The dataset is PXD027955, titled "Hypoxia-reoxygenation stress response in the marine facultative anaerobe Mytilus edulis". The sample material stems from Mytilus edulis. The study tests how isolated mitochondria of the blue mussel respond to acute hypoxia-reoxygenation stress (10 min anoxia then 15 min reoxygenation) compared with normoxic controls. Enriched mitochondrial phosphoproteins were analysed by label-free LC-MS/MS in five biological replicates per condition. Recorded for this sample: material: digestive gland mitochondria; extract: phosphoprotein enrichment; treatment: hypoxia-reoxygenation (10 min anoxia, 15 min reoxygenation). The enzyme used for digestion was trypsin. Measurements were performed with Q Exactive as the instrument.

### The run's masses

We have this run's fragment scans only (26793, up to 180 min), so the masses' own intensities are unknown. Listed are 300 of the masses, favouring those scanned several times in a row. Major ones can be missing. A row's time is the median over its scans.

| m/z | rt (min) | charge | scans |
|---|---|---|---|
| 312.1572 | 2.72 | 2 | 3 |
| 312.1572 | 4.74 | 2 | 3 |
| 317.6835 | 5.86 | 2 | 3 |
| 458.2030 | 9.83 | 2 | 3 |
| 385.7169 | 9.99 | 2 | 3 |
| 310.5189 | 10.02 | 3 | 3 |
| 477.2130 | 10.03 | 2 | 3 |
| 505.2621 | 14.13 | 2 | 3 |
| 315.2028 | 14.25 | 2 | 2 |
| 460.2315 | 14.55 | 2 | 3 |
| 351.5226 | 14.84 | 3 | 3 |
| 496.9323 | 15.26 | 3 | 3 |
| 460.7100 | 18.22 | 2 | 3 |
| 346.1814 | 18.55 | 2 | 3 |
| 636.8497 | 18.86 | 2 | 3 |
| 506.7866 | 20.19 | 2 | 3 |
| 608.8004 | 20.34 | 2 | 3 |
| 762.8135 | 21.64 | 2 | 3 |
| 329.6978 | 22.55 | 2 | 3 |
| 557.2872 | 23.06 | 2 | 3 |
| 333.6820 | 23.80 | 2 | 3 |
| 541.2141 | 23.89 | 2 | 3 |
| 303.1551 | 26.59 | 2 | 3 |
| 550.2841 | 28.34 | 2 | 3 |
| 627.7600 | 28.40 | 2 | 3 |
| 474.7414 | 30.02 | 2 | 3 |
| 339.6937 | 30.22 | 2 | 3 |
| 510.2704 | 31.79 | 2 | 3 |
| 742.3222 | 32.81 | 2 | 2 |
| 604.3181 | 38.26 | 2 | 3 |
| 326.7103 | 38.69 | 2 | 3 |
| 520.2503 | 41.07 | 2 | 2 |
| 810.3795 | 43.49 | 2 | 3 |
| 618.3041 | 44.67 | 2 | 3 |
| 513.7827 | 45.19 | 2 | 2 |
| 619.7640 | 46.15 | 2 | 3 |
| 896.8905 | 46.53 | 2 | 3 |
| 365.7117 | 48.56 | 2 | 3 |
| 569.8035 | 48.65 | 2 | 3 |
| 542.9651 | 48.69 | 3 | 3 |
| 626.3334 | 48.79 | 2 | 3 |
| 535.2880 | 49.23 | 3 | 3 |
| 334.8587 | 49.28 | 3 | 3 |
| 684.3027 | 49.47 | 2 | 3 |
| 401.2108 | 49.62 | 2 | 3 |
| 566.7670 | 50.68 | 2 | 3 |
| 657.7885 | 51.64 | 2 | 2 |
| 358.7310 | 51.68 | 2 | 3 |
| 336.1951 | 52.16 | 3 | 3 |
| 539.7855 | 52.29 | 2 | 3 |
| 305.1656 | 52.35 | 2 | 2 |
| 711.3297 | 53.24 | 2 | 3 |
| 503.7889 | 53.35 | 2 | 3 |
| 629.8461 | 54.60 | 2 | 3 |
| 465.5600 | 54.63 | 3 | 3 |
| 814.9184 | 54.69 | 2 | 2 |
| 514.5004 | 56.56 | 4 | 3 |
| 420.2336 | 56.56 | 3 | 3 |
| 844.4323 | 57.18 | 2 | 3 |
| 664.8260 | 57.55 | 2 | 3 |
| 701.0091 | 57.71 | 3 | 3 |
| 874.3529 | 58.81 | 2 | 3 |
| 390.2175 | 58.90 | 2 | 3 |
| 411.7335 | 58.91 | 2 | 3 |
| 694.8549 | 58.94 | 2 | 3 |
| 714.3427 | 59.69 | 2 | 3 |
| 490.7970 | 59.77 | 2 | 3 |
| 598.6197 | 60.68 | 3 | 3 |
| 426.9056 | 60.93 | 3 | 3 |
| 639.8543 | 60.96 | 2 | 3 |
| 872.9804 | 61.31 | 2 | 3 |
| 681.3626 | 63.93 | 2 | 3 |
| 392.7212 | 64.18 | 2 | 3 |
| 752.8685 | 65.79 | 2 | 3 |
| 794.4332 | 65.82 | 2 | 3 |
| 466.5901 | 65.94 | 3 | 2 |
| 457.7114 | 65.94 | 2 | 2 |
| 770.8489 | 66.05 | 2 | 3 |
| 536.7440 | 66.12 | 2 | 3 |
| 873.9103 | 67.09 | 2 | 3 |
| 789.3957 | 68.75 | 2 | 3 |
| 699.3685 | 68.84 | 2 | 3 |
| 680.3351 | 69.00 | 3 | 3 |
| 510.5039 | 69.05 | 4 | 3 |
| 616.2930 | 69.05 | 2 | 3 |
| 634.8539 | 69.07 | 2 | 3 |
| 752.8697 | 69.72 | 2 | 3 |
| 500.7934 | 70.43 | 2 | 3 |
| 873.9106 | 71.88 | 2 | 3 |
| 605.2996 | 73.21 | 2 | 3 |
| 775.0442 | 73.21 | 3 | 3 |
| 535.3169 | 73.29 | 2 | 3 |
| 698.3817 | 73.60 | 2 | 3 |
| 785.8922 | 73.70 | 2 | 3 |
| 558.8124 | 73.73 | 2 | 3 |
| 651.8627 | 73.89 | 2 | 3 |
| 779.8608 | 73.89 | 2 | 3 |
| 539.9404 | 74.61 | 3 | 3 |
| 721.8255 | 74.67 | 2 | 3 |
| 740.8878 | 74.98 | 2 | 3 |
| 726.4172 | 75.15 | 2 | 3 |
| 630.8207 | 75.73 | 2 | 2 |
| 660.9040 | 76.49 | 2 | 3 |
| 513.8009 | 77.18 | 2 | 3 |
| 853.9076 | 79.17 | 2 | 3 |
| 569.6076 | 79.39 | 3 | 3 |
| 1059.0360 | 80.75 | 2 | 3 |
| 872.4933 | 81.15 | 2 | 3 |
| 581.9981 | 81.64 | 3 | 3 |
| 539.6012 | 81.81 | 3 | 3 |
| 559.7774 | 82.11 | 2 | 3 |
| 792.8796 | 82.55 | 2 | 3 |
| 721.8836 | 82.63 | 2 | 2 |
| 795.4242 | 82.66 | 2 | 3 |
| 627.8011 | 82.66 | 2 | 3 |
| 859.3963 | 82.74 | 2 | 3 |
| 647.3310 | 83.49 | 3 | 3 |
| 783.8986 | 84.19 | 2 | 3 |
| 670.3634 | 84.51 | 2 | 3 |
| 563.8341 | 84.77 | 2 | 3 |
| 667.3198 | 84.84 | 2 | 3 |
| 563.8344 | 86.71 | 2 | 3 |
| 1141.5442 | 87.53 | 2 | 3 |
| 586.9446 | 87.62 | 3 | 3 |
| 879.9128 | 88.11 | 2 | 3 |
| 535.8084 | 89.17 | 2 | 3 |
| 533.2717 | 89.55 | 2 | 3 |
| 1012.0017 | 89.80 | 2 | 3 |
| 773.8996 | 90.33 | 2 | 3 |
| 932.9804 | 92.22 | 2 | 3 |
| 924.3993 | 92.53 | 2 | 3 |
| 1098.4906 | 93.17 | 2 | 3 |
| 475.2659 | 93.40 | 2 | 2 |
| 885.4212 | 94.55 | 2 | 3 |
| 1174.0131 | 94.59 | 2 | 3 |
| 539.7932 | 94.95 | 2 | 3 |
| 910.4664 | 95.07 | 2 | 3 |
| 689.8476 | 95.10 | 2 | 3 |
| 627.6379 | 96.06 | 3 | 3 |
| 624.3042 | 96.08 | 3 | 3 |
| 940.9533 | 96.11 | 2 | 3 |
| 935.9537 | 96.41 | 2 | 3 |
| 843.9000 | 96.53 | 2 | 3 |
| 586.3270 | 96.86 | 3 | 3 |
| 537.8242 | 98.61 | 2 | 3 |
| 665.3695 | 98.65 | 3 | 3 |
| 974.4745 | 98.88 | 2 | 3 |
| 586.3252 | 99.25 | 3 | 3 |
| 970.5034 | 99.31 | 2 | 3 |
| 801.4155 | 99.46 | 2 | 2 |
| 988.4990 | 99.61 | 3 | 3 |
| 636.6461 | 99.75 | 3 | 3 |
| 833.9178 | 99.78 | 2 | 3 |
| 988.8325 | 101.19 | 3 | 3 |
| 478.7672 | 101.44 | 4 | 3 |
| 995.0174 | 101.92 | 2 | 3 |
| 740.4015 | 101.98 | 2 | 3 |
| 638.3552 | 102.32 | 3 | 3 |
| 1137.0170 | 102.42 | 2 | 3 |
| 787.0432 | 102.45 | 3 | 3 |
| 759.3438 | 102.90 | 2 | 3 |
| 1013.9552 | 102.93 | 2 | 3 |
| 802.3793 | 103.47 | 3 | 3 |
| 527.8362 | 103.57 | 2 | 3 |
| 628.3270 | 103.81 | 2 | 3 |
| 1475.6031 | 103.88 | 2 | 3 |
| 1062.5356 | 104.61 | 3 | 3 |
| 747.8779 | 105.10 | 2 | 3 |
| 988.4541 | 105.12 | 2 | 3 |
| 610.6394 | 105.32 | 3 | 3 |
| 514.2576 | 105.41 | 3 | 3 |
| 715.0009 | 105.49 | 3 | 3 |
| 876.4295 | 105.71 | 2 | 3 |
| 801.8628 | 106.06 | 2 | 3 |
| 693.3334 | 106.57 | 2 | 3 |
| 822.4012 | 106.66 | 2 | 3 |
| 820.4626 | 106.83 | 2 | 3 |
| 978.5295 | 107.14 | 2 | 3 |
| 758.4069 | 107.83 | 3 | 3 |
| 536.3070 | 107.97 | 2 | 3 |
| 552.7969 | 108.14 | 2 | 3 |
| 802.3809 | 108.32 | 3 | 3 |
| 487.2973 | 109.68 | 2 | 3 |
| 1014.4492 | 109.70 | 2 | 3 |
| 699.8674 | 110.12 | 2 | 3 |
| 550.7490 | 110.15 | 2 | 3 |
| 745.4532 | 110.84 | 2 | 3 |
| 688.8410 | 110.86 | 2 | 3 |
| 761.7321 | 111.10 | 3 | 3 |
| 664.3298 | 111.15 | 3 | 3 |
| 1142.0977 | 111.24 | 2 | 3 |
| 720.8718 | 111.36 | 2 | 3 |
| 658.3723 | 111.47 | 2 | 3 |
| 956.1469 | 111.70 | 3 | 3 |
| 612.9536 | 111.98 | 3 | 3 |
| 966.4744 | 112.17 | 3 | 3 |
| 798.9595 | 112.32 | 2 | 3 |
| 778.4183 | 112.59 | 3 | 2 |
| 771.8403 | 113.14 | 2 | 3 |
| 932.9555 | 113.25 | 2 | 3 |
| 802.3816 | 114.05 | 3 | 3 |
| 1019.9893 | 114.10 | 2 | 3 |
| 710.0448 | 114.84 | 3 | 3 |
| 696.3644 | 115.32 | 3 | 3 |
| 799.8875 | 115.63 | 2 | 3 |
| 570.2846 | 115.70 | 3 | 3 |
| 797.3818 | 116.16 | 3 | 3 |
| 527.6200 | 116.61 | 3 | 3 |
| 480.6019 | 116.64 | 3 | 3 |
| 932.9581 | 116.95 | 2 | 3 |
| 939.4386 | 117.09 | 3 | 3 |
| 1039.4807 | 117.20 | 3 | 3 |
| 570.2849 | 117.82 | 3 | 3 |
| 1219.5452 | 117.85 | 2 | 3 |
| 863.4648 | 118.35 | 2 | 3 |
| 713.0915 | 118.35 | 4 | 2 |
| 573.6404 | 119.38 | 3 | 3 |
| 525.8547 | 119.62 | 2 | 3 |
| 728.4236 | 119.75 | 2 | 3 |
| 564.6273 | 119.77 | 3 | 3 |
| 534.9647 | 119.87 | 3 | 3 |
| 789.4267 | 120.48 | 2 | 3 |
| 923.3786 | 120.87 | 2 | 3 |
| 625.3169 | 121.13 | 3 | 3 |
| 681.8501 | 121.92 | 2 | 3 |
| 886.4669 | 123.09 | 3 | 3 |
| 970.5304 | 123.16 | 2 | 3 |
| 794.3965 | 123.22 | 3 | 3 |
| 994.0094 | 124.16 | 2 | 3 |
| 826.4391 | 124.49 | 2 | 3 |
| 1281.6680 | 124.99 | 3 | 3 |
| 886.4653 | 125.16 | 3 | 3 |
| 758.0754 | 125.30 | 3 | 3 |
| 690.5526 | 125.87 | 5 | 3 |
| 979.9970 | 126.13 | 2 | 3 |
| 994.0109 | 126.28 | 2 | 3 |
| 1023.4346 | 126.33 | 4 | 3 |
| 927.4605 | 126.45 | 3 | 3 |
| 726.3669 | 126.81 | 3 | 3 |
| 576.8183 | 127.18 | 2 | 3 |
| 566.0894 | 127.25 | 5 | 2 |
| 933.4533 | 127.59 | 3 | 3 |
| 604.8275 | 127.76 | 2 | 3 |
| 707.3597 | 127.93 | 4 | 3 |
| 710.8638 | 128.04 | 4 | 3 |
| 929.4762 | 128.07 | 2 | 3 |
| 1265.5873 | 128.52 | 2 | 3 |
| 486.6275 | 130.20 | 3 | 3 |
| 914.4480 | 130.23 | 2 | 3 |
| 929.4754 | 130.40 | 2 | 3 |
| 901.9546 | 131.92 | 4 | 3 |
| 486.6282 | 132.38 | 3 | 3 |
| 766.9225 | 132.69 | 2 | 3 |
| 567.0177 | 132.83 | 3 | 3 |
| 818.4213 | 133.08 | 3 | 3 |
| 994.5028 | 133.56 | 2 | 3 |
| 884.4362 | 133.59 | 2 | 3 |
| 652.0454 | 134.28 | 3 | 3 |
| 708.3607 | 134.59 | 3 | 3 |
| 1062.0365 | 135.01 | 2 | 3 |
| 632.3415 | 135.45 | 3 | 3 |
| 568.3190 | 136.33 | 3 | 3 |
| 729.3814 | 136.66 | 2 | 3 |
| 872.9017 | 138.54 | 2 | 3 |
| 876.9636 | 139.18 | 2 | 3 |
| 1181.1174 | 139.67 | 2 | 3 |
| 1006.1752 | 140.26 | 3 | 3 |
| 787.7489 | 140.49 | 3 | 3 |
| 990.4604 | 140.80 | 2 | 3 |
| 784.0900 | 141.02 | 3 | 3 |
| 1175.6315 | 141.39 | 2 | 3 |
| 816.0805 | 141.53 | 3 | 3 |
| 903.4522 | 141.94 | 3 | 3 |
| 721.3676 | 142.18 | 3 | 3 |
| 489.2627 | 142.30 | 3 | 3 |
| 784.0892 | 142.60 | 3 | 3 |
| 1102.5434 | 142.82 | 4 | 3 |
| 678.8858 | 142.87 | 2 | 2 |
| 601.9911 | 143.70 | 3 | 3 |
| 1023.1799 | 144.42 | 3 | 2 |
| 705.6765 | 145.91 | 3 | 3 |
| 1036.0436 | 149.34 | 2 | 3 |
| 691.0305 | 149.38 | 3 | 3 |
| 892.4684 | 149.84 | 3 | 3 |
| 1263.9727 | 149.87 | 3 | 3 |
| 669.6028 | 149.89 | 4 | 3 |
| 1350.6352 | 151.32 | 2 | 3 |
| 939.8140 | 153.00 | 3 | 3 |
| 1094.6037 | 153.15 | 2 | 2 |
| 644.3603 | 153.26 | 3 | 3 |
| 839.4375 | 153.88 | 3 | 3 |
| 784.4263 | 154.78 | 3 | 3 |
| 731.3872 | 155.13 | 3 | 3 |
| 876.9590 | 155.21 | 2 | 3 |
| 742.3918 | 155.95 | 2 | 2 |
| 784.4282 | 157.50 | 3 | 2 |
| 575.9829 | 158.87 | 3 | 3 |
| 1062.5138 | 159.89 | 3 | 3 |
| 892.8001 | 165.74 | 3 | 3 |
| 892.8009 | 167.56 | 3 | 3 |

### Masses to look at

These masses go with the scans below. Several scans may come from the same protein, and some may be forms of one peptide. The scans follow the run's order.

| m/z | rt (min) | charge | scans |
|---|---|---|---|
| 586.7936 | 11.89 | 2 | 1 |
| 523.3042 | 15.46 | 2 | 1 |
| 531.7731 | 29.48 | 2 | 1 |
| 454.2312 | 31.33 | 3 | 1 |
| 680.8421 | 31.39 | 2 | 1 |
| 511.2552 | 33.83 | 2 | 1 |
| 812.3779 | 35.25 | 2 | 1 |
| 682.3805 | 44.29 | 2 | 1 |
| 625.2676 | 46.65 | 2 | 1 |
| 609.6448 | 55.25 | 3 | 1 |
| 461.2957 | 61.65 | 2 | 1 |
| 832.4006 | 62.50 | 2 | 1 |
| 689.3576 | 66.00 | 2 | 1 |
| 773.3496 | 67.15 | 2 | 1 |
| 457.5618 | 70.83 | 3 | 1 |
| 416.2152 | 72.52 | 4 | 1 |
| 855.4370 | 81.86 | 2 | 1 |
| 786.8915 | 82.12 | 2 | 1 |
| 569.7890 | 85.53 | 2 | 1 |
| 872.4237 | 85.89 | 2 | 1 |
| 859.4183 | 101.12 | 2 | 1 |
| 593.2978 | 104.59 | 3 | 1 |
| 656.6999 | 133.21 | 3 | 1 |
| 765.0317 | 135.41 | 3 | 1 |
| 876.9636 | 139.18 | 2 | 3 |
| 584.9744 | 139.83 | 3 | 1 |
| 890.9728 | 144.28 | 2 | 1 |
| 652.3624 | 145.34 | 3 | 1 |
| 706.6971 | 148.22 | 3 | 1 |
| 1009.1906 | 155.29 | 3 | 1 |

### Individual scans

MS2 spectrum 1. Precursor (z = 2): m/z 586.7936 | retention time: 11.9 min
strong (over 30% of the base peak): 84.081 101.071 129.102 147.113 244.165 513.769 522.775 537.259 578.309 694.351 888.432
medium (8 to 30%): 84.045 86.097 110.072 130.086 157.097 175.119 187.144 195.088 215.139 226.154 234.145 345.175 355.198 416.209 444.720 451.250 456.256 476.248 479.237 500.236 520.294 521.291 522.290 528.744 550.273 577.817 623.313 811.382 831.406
Call: VGQGHAFNQSK
Conf.: almost certain
Assignments:
- y1, 147.11
- y2, 234.15
- y4, 476.25
- y5, 623.31
- y6, 694.35
- y7, 831.41
- y7^2, 416.21
- y8, 888.43
- y8^2, 444.72
- y10^2, 537.26
- b2, 157.10
- b5, 479.24
- b6, 550.27
- b8, 811.38
- y1-17, 130.09
- y3-17, 345.18
- y9-17^2, 500.24
- y10-17^2, 528.74
- a2, 129.10
- GH internal, 195.09
- imm. Q-17, 84.05
- imm. K-17, 84.08
- imm. Q, 101.07
- imm. H, 110.07

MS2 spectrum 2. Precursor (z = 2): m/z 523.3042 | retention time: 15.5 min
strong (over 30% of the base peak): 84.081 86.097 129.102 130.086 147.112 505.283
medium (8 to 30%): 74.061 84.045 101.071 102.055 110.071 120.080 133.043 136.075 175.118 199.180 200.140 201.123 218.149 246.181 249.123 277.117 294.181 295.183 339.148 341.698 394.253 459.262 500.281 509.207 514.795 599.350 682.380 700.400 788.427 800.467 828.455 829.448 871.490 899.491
Call: RTIEVTQAK
Conf.: almost certain
Assignments:
- y1, 147.11
- y2, 218.15
- b4, 500.28
- b5, 599.35
- b6, 700.40
- b7, 828.46
- b8, 899.49
- y1-18, 129.10
- y1-17, 130.09
- y2-18, 200.14
- y2-17, 201.12
- y8-18, 871.49
- b6-18, 682.38
- b6-18^2, 341.70
- imm. T, 74.06
- imm. E-18, 84.05
- imm. K-17, 84.08
- imm. L/I, 86.10
- imm. Q, 101.07
- imm. E, 102.06

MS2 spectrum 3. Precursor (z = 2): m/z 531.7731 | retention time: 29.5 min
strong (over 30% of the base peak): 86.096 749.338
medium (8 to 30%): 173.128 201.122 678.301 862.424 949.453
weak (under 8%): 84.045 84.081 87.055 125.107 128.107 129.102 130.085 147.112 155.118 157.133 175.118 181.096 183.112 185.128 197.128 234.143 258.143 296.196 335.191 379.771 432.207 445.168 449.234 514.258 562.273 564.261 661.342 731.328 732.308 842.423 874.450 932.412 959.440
Call: LSIANDNTSK
Conf.: almost certain
Assignments:
- y1, 147.11
- y2, 234.14
- y3, 335.19
- y4, 449.23
- y5, 564.26
- y6, 678.30
- y7, 749.34
- y8, 862.42
- y9, 949.45
- b2, 201.12
- y1-18, 129.10
- y1-17, 130.09
- y4-17, 432.21
- y7-18, 731.33
- y7-17, 732.31
- b2-18, 183.11
- b3-18, 296.20
- a2, 173.13
- IA-28 internal, 157.13
- IA internal, 185.13
- NDNT internal, 445.17
- imm. K-17, 84.08
- imm. L/I, 86.10
- imm. N, 87.06

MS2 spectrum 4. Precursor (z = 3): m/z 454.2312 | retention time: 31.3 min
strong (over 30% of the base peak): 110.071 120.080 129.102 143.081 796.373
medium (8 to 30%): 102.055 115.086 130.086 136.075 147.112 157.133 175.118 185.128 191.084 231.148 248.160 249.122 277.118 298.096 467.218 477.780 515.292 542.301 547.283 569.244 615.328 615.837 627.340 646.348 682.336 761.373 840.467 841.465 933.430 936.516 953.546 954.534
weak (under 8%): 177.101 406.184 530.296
Call: IAAATHNIYAC[Carbamidomethyl]R
Conf.: almost certain
Assignments:
- y1, 175.12
- y3, 406.18
- y4, 569.24
- y5, 682.34
- y6, 796.37
- y7, 933.43
- y7^2, 467.22
- b2, 185.13
- a2, 157.13
- imm. H, 110.07
- imm. Y, 136.08

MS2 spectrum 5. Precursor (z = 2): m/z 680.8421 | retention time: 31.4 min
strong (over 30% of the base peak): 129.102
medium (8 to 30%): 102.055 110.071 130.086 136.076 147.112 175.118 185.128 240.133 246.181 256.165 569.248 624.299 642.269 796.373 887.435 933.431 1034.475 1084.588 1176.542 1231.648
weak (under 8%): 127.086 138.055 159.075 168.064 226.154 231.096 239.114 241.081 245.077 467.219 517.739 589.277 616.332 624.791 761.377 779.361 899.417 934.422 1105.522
The same neutral mass as scan 4, in a different charge state and at about the same time. Recurring here: that scan's b2, y1, y4, y6, y7 and y7^2.
Call: IAAATHNIYAC[Carbamidomethyl]R
Conf.: almost certain
Assignments:
- y1, 175.12
- y4, 569.25
- y6, 796.37
- y7, 933.43
- y7^2, 467.22
- y8, 1034.48
- y8^2, 517.74
- y9, 1105.52
- y10, 1176.54
- y11^2, 624.30
- b2, 185.13
- b3, 256.17
- TH internal, 239.11
- imm. H, 110.07
- imm. Y, 136.08

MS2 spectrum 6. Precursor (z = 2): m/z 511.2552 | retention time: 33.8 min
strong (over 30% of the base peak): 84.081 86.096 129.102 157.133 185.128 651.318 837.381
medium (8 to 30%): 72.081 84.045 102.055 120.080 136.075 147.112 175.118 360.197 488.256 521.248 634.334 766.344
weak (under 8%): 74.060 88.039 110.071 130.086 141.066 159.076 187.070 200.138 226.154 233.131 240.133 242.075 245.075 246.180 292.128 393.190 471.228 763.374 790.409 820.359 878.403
Call: AIADYQANR
Conf.: almost certain
Assignments:
- y1, 175.12
- y3, 360.20
- y4, 488.26
- y5, 651.32
- y6, 766.34
- y7, 837.38
- b2, 185.13
- y4-17, 471.23
- y7-17, 820.36
- a2, 157.13
- AD-28 internal, 159.08
- AD internal, 187.07
- YQ internal, 292.13
- imm. Q-17, 84.05
- imm. L/I, 86.10
- imm. D, 88.04
- imm. Y, 136.08

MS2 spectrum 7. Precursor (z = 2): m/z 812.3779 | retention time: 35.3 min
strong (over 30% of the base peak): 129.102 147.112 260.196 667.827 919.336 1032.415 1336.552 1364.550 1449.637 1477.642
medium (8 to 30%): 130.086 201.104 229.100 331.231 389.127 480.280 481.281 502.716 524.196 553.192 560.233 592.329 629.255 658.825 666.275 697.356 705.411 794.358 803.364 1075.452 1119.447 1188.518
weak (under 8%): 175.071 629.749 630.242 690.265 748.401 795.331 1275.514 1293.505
Call: SSDERDNDISSSAIK
Conf.: almost certain
Assignments:
- y1, 147.11
- y2, 260.20
- y3, 331.23
- y6, 592.33
- y7, 705.41
- y12^2, 667.83
- b2, 175.07
- b6, 690.27
- b8, 919.34
- b9, 1032.42
- b10, 1119.45
- b10^2, 560.23
- b12, 1293.51
- b13, 1364.55
- b14, 1477.64
- y1-18, 129.10
- y1-17, 130.09
- y12-18^2, 658.83
- b12-18, 1275.51
- a13, 1336.55
- a14, 1449.64
- prec-18^2, 803.36

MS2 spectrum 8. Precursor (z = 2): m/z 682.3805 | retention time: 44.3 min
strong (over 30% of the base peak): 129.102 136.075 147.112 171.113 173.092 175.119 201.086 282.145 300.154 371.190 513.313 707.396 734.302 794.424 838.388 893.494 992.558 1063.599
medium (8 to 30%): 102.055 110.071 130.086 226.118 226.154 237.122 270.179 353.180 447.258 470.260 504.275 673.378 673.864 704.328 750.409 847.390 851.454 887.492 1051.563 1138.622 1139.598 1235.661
Call: KPSSLTFVGNSVK
Conf.: almost certain
Assignments:
- y1, 147.11
- y4, 447.26
- y5, 504.28
- y7, 750.41
- y8, 851.45
- y10, 1051.56
- y11, 1138.62
- y12, 1235.66
- b2, 226.15
- b5, 513.31
- y1-18, 129.10
- y1-17, 130.09
- prec-18^2, 673.38
- prec-17^2, 673.86
Probable co-eluting peptide: EAVAVVSGHPQIR, charge 2, m/z 681.88; its peaks: y1 175.12, b2 201.09, b3 300.15, b4 371.19, b5 470.26, y6 707.40, y7 794.42, y8 893.49, y9 992.56, y10 1063.60

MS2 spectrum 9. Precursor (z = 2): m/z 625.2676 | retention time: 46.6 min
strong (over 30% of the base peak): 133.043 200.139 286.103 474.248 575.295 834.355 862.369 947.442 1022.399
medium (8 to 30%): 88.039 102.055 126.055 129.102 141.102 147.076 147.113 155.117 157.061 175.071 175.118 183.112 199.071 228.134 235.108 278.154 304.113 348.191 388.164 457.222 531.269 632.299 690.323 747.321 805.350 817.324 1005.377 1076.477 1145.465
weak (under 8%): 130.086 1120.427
Call: NLC[Carbamidomethyl]GDDTPMAR
Conf.: almost certain
Assignments:
- y1, 175.12
- y4, 474.25
- y5, 575.30
- y6, 690.32
- y7, 805.35
- y8, 862.37
- y9, 1022.40
- b2, 228.13
- b3, 388.16
- y4-17, 457.22
- y9-17, 1005.38
- a2, 200.14
- imm. D, 88.04
- imm. C(cam), 133.04

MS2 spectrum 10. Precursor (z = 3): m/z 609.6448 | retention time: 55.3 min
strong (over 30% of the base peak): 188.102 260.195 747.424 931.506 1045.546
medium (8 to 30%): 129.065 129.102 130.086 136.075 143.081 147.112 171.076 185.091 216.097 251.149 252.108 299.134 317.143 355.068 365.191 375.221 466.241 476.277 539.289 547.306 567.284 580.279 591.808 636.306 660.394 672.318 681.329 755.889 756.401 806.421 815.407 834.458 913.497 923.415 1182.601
Call: NTTSQIHNPSSLATDLK
Conf.: almost certain
Assignments:
- y1, 147.11
- y2, 260.20
- y3, 375.22
- y4, 476.28
- y5, 547.31
- y6, 660.39
- y7, 747.42
- y8, 834.46
- y9, 931.51
- y10, 1045.55
- y11, 1182.60
- y11^2, 591.81
- y14^2, 755.89
- y15^2, 806.42
- b2, 216.10
- b3, 317.14
- y1-18, 129.10
- y1-17, 130.09
- y9-18, 913.50
- b3-18, 299.13
- a2, 188.10
- PS internal, 185.09
- IH internal, 251.15
- HN internal, 252.11
- IHN internal, 365.19
- SQIH internal, 466.24

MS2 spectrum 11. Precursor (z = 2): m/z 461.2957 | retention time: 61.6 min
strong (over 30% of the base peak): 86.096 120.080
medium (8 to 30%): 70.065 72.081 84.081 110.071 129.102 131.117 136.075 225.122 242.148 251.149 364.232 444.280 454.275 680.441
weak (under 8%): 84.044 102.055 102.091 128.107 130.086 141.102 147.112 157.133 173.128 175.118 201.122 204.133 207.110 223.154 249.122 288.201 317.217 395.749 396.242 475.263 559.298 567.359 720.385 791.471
Call: LQLLHIGK
Conf.: almost certain
Assignments:
- y1, 147.11
- y2, 204.13
- y3, 317.22
- y4, 454.28
- y5, 567.36
- y6, 680.44
- b2, 242.15
- y1-18, 129.10
- y1-17, 130.09
- y7-17, 791.47
- y7-17^2, 396.24
- b2-17, 225.12
- LH-28 internal, 223.15
- LH internal, 251.15
- LLH internal, 364.23
- imm. Q-17, 84.04
- imm. K-17, 84.08
- imm. L/I, 86.10
- imm. H, 110.07

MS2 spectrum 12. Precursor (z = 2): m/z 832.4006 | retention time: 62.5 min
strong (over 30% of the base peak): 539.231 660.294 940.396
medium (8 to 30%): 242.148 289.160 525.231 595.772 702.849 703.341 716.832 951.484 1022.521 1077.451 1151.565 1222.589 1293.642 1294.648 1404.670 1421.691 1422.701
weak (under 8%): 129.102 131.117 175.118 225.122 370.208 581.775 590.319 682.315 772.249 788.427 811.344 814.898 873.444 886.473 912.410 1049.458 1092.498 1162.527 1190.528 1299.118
Call: REPSPDEEHIELVN
Conf.: almost certain
Assignments:
- b6, 682.32
- b7, 811.34
- b8, 940.40
- b9, 1077.45
- b9^2, 539.23
- b10, 1190.53
- b10^2, 595.77
- b11^2, 660.29
- b12^2, 716.83
- a9, 1049.46

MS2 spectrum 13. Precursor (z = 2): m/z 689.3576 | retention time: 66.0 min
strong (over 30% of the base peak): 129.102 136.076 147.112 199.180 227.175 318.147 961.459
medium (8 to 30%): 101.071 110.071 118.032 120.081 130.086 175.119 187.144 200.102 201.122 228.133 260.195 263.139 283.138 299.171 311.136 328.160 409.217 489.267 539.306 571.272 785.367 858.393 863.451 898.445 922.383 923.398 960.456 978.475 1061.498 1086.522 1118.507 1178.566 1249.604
Call: KAAEDLNFNDLK
Conf.: almost certain
Assignments:
- y1, 147.11
- y2, 260.20
- y4, 489.27
- y7, 863.45
- y8, 978.48
- y10, 1178.57
- y11, 1249.60
- b10, 1118.51
- y1-18, 129.10
- y1-17, 130.09
- y8-17, 961.46
- imm. F, 120.08

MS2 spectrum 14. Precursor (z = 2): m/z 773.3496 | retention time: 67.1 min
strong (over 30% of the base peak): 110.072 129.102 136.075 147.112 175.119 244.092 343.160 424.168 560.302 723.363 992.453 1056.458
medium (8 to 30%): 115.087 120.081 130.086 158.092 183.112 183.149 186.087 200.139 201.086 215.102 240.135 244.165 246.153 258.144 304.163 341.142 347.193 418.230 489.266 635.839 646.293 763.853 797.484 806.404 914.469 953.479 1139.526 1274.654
Call: VDQFGEM[Oxidation]YAAAAEK
Conf.: almost certain
Assignments:
- y1, 147.11
- y3, 347.19
- y4, 418.23
- y5, 489.27
- y6, 560.30
- y7, 723.36
- y10, 1056.46
- b2, 215.10
- b3, 343.16
- y1-18, 129.10
- y1-17, 130.09
- y2-18, 258.14
- y8-64, 806.40
- imm. F, 120.08
- imm. Y, 136.08

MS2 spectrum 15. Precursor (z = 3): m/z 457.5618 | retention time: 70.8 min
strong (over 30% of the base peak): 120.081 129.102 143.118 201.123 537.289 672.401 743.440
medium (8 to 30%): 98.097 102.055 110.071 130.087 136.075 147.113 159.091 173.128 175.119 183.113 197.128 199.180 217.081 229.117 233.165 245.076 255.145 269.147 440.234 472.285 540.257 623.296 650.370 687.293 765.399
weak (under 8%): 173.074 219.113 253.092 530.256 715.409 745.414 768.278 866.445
Call: FLDETDLPGHAR
Conf.: almost certain
Assignments:
- y1, 175.12
- y4, 440.23
- y5, 537.29
- y5^2, 269.15
- y6, 650.37
- y7, 765.40
- y8, 866.45
- a2, 233.17
- imm. E, 102.06
- imm. H, 110.07
- imm. F, 120.08

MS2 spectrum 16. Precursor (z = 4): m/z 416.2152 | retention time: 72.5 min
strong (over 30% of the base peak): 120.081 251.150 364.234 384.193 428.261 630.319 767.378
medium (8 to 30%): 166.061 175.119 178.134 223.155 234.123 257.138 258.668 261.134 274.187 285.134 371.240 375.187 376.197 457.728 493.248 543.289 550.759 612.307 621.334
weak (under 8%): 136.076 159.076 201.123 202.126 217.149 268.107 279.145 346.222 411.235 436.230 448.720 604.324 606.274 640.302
Call: LHLPTDAFHSDGPVR
Conf.: almost certain
Assignments:
- y1, 175.12
- y2, 274.19
- y3, 371.24
- y4, 428.26
- y5, 543.29
- y6, 630.32
- y7, 767.38
- y7^2, 384.19
- y8^2, 457.73
- y9^2, 493.25
- y10^2, 550.76
- b2, 251.15
- b3, 364.23
- y4-17, 411.24
- y6-18, 612.31
- y7-18^2, 375.19
- y8-18^2, 448.72
- b3-18, 346.22
- a2, 223.16
- FH-28 internal, 257.14
- FH internal, 285.13
- imm. F, 120.08

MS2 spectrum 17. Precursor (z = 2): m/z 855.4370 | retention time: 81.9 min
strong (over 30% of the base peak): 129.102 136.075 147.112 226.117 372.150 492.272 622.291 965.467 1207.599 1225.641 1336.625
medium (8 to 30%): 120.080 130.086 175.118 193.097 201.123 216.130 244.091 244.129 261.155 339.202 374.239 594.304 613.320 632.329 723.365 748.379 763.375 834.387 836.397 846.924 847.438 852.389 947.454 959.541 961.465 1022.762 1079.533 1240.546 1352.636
Call: NEQLHETLIEELNK
Conf.: almost certain
Assignments:
- y1, 147.11
- y2, 261.16
- y3, 374.24
- y5, 632.33
- y8, 959.54
- y10, 1225.64
- y10^2, 613.32
- b2, 244.09
- b3, 372.15
- b5, 622.29
- b7, 852.39
- b8, 965.47
- b10, 1207.60
- b11, 1336.63
- y1-18, 129.10
- y1-17, 130.09
- y2-17, 244.13
- b7-18, 834.39
- b8-18, 947.45
- prec-17^2, 846.92

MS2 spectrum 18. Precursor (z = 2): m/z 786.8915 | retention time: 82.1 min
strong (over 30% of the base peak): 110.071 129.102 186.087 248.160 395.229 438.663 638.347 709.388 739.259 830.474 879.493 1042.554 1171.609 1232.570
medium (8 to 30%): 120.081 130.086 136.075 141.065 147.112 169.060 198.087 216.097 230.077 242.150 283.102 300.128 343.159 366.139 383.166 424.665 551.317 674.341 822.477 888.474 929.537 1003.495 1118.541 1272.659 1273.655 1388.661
Call: IAGVNDDTIGLEAER
Conf.: highly likely
Assignments:
- y6, 674.34
- y8, 888.47
- y9, 1003.50
- y10, 1118.54
- y11, 1232.57
- y13, 1388.66
- b3, 242.15
Probable co-eluting peptide: ANNTEYGLASGVFTK, charge 2, m/z 786.39; its peaks: y1 147.11, b2 186.09, y2 248.16, b3 300.13, y3 395.23, y5 551.32, y6 638.35, y7 709.39, y9 879.49, y10 1042.55

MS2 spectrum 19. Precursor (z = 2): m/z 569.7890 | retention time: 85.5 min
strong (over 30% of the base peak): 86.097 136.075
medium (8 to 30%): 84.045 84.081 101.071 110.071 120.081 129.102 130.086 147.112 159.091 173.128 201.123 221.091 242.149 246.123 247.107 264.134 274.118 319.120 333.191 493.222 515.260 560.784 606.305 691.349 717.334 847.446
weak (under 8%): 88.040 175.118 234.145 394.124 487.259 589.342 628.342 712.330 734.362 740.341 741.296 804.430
Call: QYLQIC[Carbamidomethyl]WK
Conf.: almost certain
Assignments:
- y1, 147.11
- y2, 333.19
- y3, 493.22
- y4, 606.31
- y5, 734.36
- y6, 847.45
- y1-18, 129.10
- y1-17, 130.09
- y5-17, 717.33
- b2-18, 274.12
- b4-18, 515.26
- b5-18, 628.34
- a1, 101.07
- a2, 264.13
- prec-18^2, 560.78
- LQ internal, 242.15
- imm. Q-17, 84.05
- imm. K-17, 84.08
- imm. L/I, 86.10
- imm. Y, 136.08
- imm. W, 159.09

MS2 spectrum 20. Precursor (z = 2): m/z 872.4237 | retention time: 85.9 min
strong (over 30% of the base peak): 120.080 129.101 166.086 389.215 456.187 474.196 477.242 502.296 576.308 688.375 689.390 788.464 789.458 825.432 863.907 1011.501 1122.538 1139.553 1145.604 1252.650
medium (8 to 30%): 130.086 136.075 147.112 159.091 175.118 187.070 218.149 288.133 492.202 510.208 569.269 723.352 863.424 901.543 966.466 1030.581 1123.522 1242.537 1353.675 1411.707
Call: EGFGTLQGEHWLGNAK
Conf.: almost certain
Assignments:
- y1, 147.11
- y2, 218.15
- y4, 389.22
- y5, 502.30
- y6, 688.38
- y7, 825.43
- y9, 1011.50
- y10, 1139.55
- y11, 1252.65
- y12, 1353.68
- b2, 187.07
- b5, 492.20
- b11, 1242.54
- y1-18, 129.10
- y1-17, 130.09
- y10-17, 1122.54
- b5-18, 474.20
- prec-18^2, 863.42
- prec-17^2, 863.91
- GEHW internal, 510.21
- imm. F, 120.08
- imm. W, 159.09

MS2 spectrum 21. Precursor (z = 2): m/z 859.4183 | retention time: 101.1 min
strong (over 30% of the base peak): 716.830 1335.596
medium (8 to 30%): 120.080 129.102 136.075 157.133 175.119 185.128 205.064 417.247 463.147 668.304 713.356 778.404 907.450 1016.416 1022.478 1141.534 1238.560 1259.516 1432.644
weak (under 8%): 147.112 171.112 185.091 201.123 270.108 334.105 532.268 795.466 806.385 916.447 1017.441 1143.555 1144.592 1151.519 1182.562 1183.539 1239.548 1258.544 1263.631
Call: ALTPPSEDEFVDLER
Conf.: almost certain
Assignments:
- y1, 175.12
- y3, 417.25
- y4, 532.27
- y6, 778.40
- y7, 907.45
- y8, 1022.48
- y9, 1151.52
- y10, 1238.56
- y11, 1335.60
- y11^2, 668.30
- y12, 1432.64
- y12^2, 716.83
- b2, 185.13
- a2, 157.13
- PS internal, 185.09
- imm. F, 120.08

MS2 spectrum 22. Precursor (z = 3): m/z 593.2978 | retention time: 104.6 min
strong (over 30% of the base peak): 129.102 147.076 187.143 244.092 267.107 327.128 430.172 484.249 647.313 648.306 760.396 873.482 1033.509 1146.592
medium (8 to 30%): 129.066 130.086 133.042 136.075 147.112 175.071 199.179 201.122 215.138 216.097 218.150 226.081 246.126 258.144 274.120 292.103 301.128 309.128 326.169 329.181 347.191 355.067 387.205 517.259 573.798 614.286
Call: SSNETILC[Carbamidomethyl]LLYHEAK
Conf.: almost certain
Assignments:
- y1, 147.11
- y2, 218.15
- y3, 347.19
- y4, 484.25
- y5, 647.31
- y6, 760.40
- y7, 873.48
- y8, 1033.51
- y8^2, 517.26
- y9, 1146.59
- y9^2, 573.80
- b2, 175.07
- y1-18, 129.10
- y1-17, 130.09
- y2-17, 201.12
- y3-18, 329.18
- a2, 147.08
- TI-28 internal, 187.14
- TI internal, 215.14
- NE-28 internal, 216.10
- NE-18 internal, 226.08
- NE internal, 244.09
- LC[Carbamidomethyl]-28 internal, 246.13
- HE internal, 267.11
- LC[Carbamidomethyl] internal, 274.12
- YH internal, 301.13
- ILC[Carbamidomethyl] internal, 387.21
- YHE internal, 430.17
- imm. C(cam), 133.04
- imm. Y, 136.08

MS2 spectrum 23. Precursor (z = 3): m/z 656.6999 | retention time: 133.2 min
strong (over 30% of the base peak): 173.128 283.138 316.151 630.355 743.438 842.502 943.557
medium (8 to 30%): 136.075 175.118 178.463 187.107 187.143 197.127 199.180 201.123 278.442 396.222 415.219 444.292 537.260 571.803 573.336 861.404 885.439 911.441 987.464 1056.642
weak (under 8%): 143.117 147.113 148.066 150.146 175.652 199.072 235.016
Call: SLDVVDPGQITVLGEGIVR with an M+1 precursor
Conf.: almost certain
Assignments:
- y1, 175.12
- y4, 444.29
- y5, 573.34
- y6, 630.36
- y7, 743.44
- y8, 842.50
- y9, 943.56
- y10, 1056.64
- b2, 201.12
- b3, 316.15
- b4, 415.22
- b9, 911.44
- a2, 173.13
- PGQ internal, 283.14
- PGQI internal, 396.22

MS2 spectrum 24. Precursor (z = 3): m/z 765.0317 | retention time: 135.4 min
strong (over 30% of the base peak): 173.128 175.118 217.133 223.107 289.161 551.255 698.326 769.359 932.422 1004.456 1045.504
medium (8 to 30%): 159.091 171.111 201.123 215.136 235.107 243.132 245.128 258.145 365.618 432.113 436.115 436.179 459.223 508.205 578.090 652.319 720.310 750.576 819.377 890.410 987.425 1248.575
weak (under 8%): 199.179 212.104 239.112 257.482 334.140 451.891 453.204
Call: SYAFNHVANPFIYAFFDNR
Conf.: almost certain
Assignments:
- y1, 175.12
- y2, 289.16
- y4, 551.26
- y5, 698.33
- y6, 769.36
- y7, 932.42
- y8, 1045.50
- b6, 720.31
- b7, 819.38
- b8, 890.41
- b9, 1004.46
- b11, 1248.58
- b9-17, 987.43
- a2, 223.11
- VA internal, 171.11
- PF-28 internal, 217.13
- YA internal, 235.11
- PF internal, 245.13

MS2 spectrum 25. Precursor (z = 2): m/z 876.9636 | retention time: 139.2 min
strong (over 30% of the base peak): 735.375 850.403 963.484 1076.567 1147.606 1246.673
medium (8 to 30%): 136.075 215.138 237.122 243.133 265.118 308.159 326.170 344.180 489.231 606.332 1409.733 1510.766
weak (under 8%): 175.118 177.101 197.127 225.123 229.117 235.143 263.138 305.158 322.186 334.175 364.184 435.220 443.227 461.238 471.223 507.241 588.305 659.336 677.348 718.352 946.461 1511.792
Call: ELTYVAIIDENGIFR
Conf.: almost certain
Assignments:
- y1, 175.12
- y2, 322.19
- y5, 606.33
- y6, 735.38
- y7, 850.40
- y8, 963.48
- y9, 1076.57
- y11, 1246.67
- y12, 1409.73
- b2, 243.13
- b3, 344.18
- b4, 507.24
- b6, 677.35
- y2-17, 305.16
- y6-17, 718.35
- y8-17, 946.46
- b2-18, 225.12
- b3-18, 326.17
- b4-18, 489.23
- b5-18, 588.31
- b6-18, 659.34
- a2, 215.14
- ID internal, 229.12
- YV-28 internal, 235.14
- TY-28 internal, 237.12
- YV internal, 263.14
- TY internal, 265.12
- YVA internal, 334.18
- TYV internal, 364.18
- TYVA internal, 435.22
- imm. Y, 136.08

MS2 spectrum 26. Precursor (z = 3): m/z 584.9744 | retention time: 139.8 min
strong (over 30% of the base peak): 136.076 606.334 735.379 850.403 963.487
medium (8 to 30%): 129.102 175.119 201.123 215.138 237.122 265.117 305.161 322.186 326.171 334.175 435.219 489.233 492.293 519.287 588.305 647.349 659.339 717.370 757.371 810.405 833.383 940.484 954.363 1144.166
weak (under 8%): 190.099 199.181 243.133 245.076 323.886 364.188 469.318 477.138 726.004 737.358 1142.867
Same neutral mass as scan 25, in a different charge state. Recurring here: scan 25's b2, y1, y2, y5, y6, y7 and y8.
Call: ELTYVAIIDENGIFR
Conf.: almost certain
Assignments:
- y1, 175.12
- y2, 322.19
- y4, 492.29
- y5, 606.33
- y6, 735.38
- y7, 850.40
- y8, 963.49
- b2, 243.13
- y2-17, 305.16
- y6-18, 717.37
- y7-17, 833.38
- b3-18, 326.17
- b4-18, 489.23
- b5-18, 588.31
- b6-18, 659.34
- a2, 215.14
- TY-28 internal, 237.12
- DE internal, 245.08
- TY internal, 265.12
- YVA internal, 334.18
- TYV internal, 364.19
- TYVA internal, 435.22
- imm. Y, 136.08

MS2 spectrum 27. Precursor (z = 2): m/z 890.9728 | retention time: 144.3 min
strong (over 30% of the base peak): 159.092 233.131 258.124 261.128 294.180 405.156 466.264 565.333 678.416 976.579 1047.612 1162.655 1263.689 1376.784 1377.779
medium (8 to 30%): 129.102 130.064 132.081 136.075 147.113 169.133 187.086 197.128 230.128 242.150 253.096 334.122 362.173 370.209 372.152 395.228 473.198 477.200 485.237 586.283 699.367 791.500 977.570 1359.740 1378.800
Call: AWM[Oxidation]ITDAGQIIVATFK
Conf.: almost certain
Assignments:
- y1, 147.11
- y2, 294.18
- y3, 395.23
- y4, 466.26
- y5, 565.33
- y6, 678.42
- y7, 791.50
- y9, 976.58
- y10, 1047.61
- y12, 1263.69
- y13, 1376.78
- b2, 258.12
- b3, 405.16
- y1-18, 129.10
- y13-17, 1359.74
- a2, 230.13
- M[Oxidation]I-28 internal, 233.13
- QI internal, 242.15
- M[Oxidation]I internal, 261.13
- WM[Oxidation] internal, 334.12
- M[Oxidation]IT internal, 362.17
- AGQI internal, 370.21
- DAGQ internal, 372.15
- M[Oxidation]ITD internal, 477.20
- imm. W, 159.09
- y13+i, 1377.78

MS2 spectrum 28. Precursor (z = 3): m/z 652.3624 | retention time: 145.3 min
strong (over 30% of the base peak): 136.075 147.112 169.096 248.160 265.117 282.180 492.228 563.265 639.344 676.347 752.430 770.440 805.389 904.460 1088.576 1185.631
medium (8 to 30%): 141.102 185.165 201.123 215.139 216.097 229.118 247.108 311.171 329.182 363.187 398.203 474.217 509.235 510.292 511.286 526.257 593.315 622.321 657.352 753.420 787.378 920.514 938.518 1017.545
Call: QLSQSLLPAIVELAEDTK
Conf.: almost certain
Assignments:
- y1, 147.11
- y2, 248.16
- y3, 363.19
- y4, 492.23
- y5, 563.27
- y6, 676.35
- y7, 805.39
- y8, 904.46
- y9, 1017.55
- y10, 1088.58
- y11, 1185.63
- y11^2, 593.32
- b3, 329.18
- b6, 657.35
- b7, 770.44
- b9, 938.52
- y4-18, 474.22
- y7-18, 787.38
- b3-18, 311.17
- b5-18, 526.26
- b6-18, 639.34
- b7-18, 752.43
- b7-17, 753.42
- b9-18, 920.51
- PA-28 internal, 141.10
- PA internal, 169.10
- LS internal, 201.12
- SQ internal, 216.10
- VE internal, 229.12
- LPA internal, 282.18
- PAIVE internal, 510.29

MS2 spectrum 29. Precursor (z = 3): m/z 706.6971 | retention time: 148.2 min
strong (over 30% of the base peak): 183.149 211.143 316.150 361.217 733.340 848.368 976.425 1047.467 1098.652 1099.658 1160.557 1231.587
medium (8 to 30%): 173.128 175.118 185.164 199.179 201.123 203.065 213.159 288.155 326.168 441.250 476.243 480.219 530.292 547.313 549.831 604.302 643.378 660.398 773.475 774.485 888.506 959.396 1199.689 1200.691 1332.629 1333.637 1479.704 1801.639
Call: SDLIPLFTALAQDEQDSVR
Conf.: almost certain
Assignments:
- y1, 175.12
- y3, 361.22
- y4, 476.24
- y5, 604.30
- y6, 733.34
- y7, 848.37
- y8, 976.43
- y9, 1047.47
- y10, 1160.56
- y11, 1231.59
- y12, 1332.63
- y13, 1479.70
- b2, 203.07
- b3, 316.15
- y8-17, 959.40
- a3, 288.16
- IP-28 internal, 183.15
- IP internal, 211.14
- PLFTA internal, 530.29
- PLFTAL internal, 643.38
- y12+i, 1333.64

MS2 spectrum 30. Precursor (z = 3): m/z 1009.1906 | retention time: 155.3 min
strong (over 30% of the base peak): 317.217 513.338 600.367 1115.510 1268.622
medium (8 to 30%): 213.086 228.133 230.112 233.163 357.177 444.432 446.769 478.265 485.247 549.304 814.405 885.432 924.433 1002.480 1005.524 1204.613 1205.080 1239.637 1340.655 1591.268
Call: LDEC[Carbamidomethyl]WIALNPVLFLTYANQYSPVLGK with an M+1 precursor
Conf.: about even
Assignments:
- y3, 317.22
- y5, 513.34
- y6, 600.37
- y9, 1005.52
- y11, 1239.64
- b9, 1115.51

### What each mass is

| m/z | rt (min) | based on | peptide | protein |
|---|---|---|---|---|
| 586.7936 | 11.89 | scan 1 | VGQGHAFNQSK | YidC (A0A8S3UXP7) |
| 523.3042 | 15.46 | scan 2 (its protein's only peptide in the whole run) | RTIEVTQAK | C2 domain-containing protein (A0A8S3V1I7) (rests on one peptide) |
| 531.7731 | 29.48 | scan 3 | LSIANDNTSK | Uncharacterized protein (A0A8S3UF80) |
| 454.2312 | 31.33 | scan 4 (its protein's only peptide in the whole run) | IAAATHNIYAC[Carbamidomethyl]R | Protein IMPACT,Protein IMPACT-A (A0A8S3RZP3) (rests on one peptide) |
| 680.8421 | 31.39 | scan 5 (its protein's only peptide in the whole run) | IAAATHNIYAC[Carbamidomethyl]R | Protein IMPACT,Protein IMPACT-A (A0A8S3RZP3) (rests on one peptide) |
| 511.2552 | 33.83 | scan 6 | AIADYQANR | Phosphoinositide phospholipase C (A0A8S3U4V6) |
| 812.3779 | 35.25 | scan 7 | SSDERDNDISSSAIK | Phosphoinositide phospholipase C (A0A8S3U4V6) |
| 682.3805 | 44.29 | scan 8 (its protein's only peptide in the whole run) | KPSSLTFVGNSVK | Uncharacterized protein (A0A8S3QI23) (rests on one peptide) |
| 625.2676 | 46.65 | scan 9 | NLC[Carbamidomethyl]GDDTPMAR | PPP2R1 (A0A8S3R522) |
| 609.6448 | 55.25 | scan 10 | NTTSQIHNPSSLATDLK | Uncharacterized protein (A0A8S3UF80) |
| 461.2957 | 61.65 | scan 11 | LQLLHIGK | ABCG8 (A0A8S3SLC7) |
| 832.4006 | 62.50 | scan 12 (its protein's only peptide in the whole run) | REPSPDEEHIELVN | CYB561 (A0A8S3V1I4) (rests on one peptide) |
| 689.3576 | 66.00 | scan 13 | KAAEDLNFNDLK | Protein SSUH2 homolog (A0A8S3Q1J0) |
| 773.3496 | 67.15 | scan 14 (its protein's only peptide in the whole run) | VDQFGEM[Oxidation]YAAAAEK | LanC-like protein 3 homolog,LanC-like protein 3 (A0A8S3R564) (rests on one peptide) |
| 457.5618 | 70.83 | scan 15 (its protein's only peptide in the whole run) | FLDETDLPGHAR | DDI1 (A0A8S3TSZ2) (rests on one peptide) |
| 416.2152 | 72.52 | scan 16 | LHLPTDAFHSDGPVR | Uncharacterized protein (A0A8S3UF80) |
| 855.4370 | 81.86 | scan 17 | NEQLHETLIEELNK | Exocyst complex component Sec8 (A0A8S3STY9) |
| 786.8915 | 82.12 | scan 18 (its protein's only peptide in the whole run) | IAGVNDDTIGLEAER | Ras-GAP domain-containing protein (A0A8S3T2U2) (rests on one peptide) |
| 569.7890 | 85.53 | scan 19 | QYLQIC[Carbamidomethyl]WK | ABCG8 (A0A8S3SLC7) |
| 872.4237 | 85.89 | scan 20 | EGFGTLQGEHWLGNAK | Fibrinogen-related protein 2 (E7CIB4) |
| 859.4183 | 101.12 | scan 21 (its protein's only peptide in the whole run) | ALTPPSEDEFVDLER | Endoplasmic reticulum transmembrane helix translocase (A0A8S3RIX0) (rests on one peptide) |
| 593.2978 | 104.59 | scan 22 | SSNETILC[Carbamidomethyl]LLYHEAK | ABCG8 (A0A8S3SLC7) |
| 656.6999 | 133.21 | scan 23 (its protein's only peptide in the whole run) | SLDVVDPGQITVLGEGIVR with an M+1 precursor | FLNA (A0A8S3VDG6) (rests on one peptide) |
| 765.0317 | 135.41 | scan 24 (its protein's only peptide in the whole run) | SYAFNHVANPFIYAFFDNR | G-protein coupled receptors family 1 profile domain-containing protein (A0A8S3Q8H2) (rests on one peptide) |
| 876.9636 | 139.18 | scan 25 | ELTYVAIIDENGIFR | Uncharacterized protein (A0A8S3UF80) |
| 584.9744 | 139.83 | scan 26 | ELTYVAIIDENGIFR | Uncharacterized protein (A0A8S3UF80) |
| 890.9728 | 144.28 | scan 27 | AWM[Oxidation]ITDAGQIIVATFK | Uncharacterized protein (A0A8S3UF80) |
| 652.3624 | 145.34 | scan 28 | QLSQSLLPAIVELAEDTK | PPP2R1 (A0A8S3R522) |
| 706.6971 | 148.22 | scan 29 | SDLIPLFTALAQDEQDSVR | PPP2R1 (A0A8S3R522) |
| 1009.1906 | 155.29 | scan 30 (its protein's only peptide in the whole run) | LDEC[Carbamidomethyl]WIALNPVLFLTYANQYSPVLGK with an M+1 precursor (uncertain) | DHRS7 (A0A8S3TBF9), if the peptide is right (rests on one peptide) |

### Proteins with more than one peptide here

- Scans 3, 10, 16, 25, 26 and 27: 5 peptides of Uncharacterized protein (MEDL_53270, A0A8S3UF80). These scans cover residues 221-230, 348-364, 391-420 and 430-445 of its 458 residues.
- Scans 6 and 7: 2 peptides of Phosphoinositide phospholipase C (MEDL_50967, A0A8S3U4V6). These scans cover residues 445-459 and 784-792 of its 982 residues.
- Scans 9, 28 and 29: 3 peptides of PPP2R1 (MEDL_18383, A0A8S3R522). These scans cover residues 173-183, 204-222 and 400-417 of its 630 residues.
- Scans 11, 19 and 22: 3 peptides of ABCG8 (MEDL_32609, A0A8S3SLC7). These scans cover residues 783-797, 854-861 and 897-904 of its 1398 residues.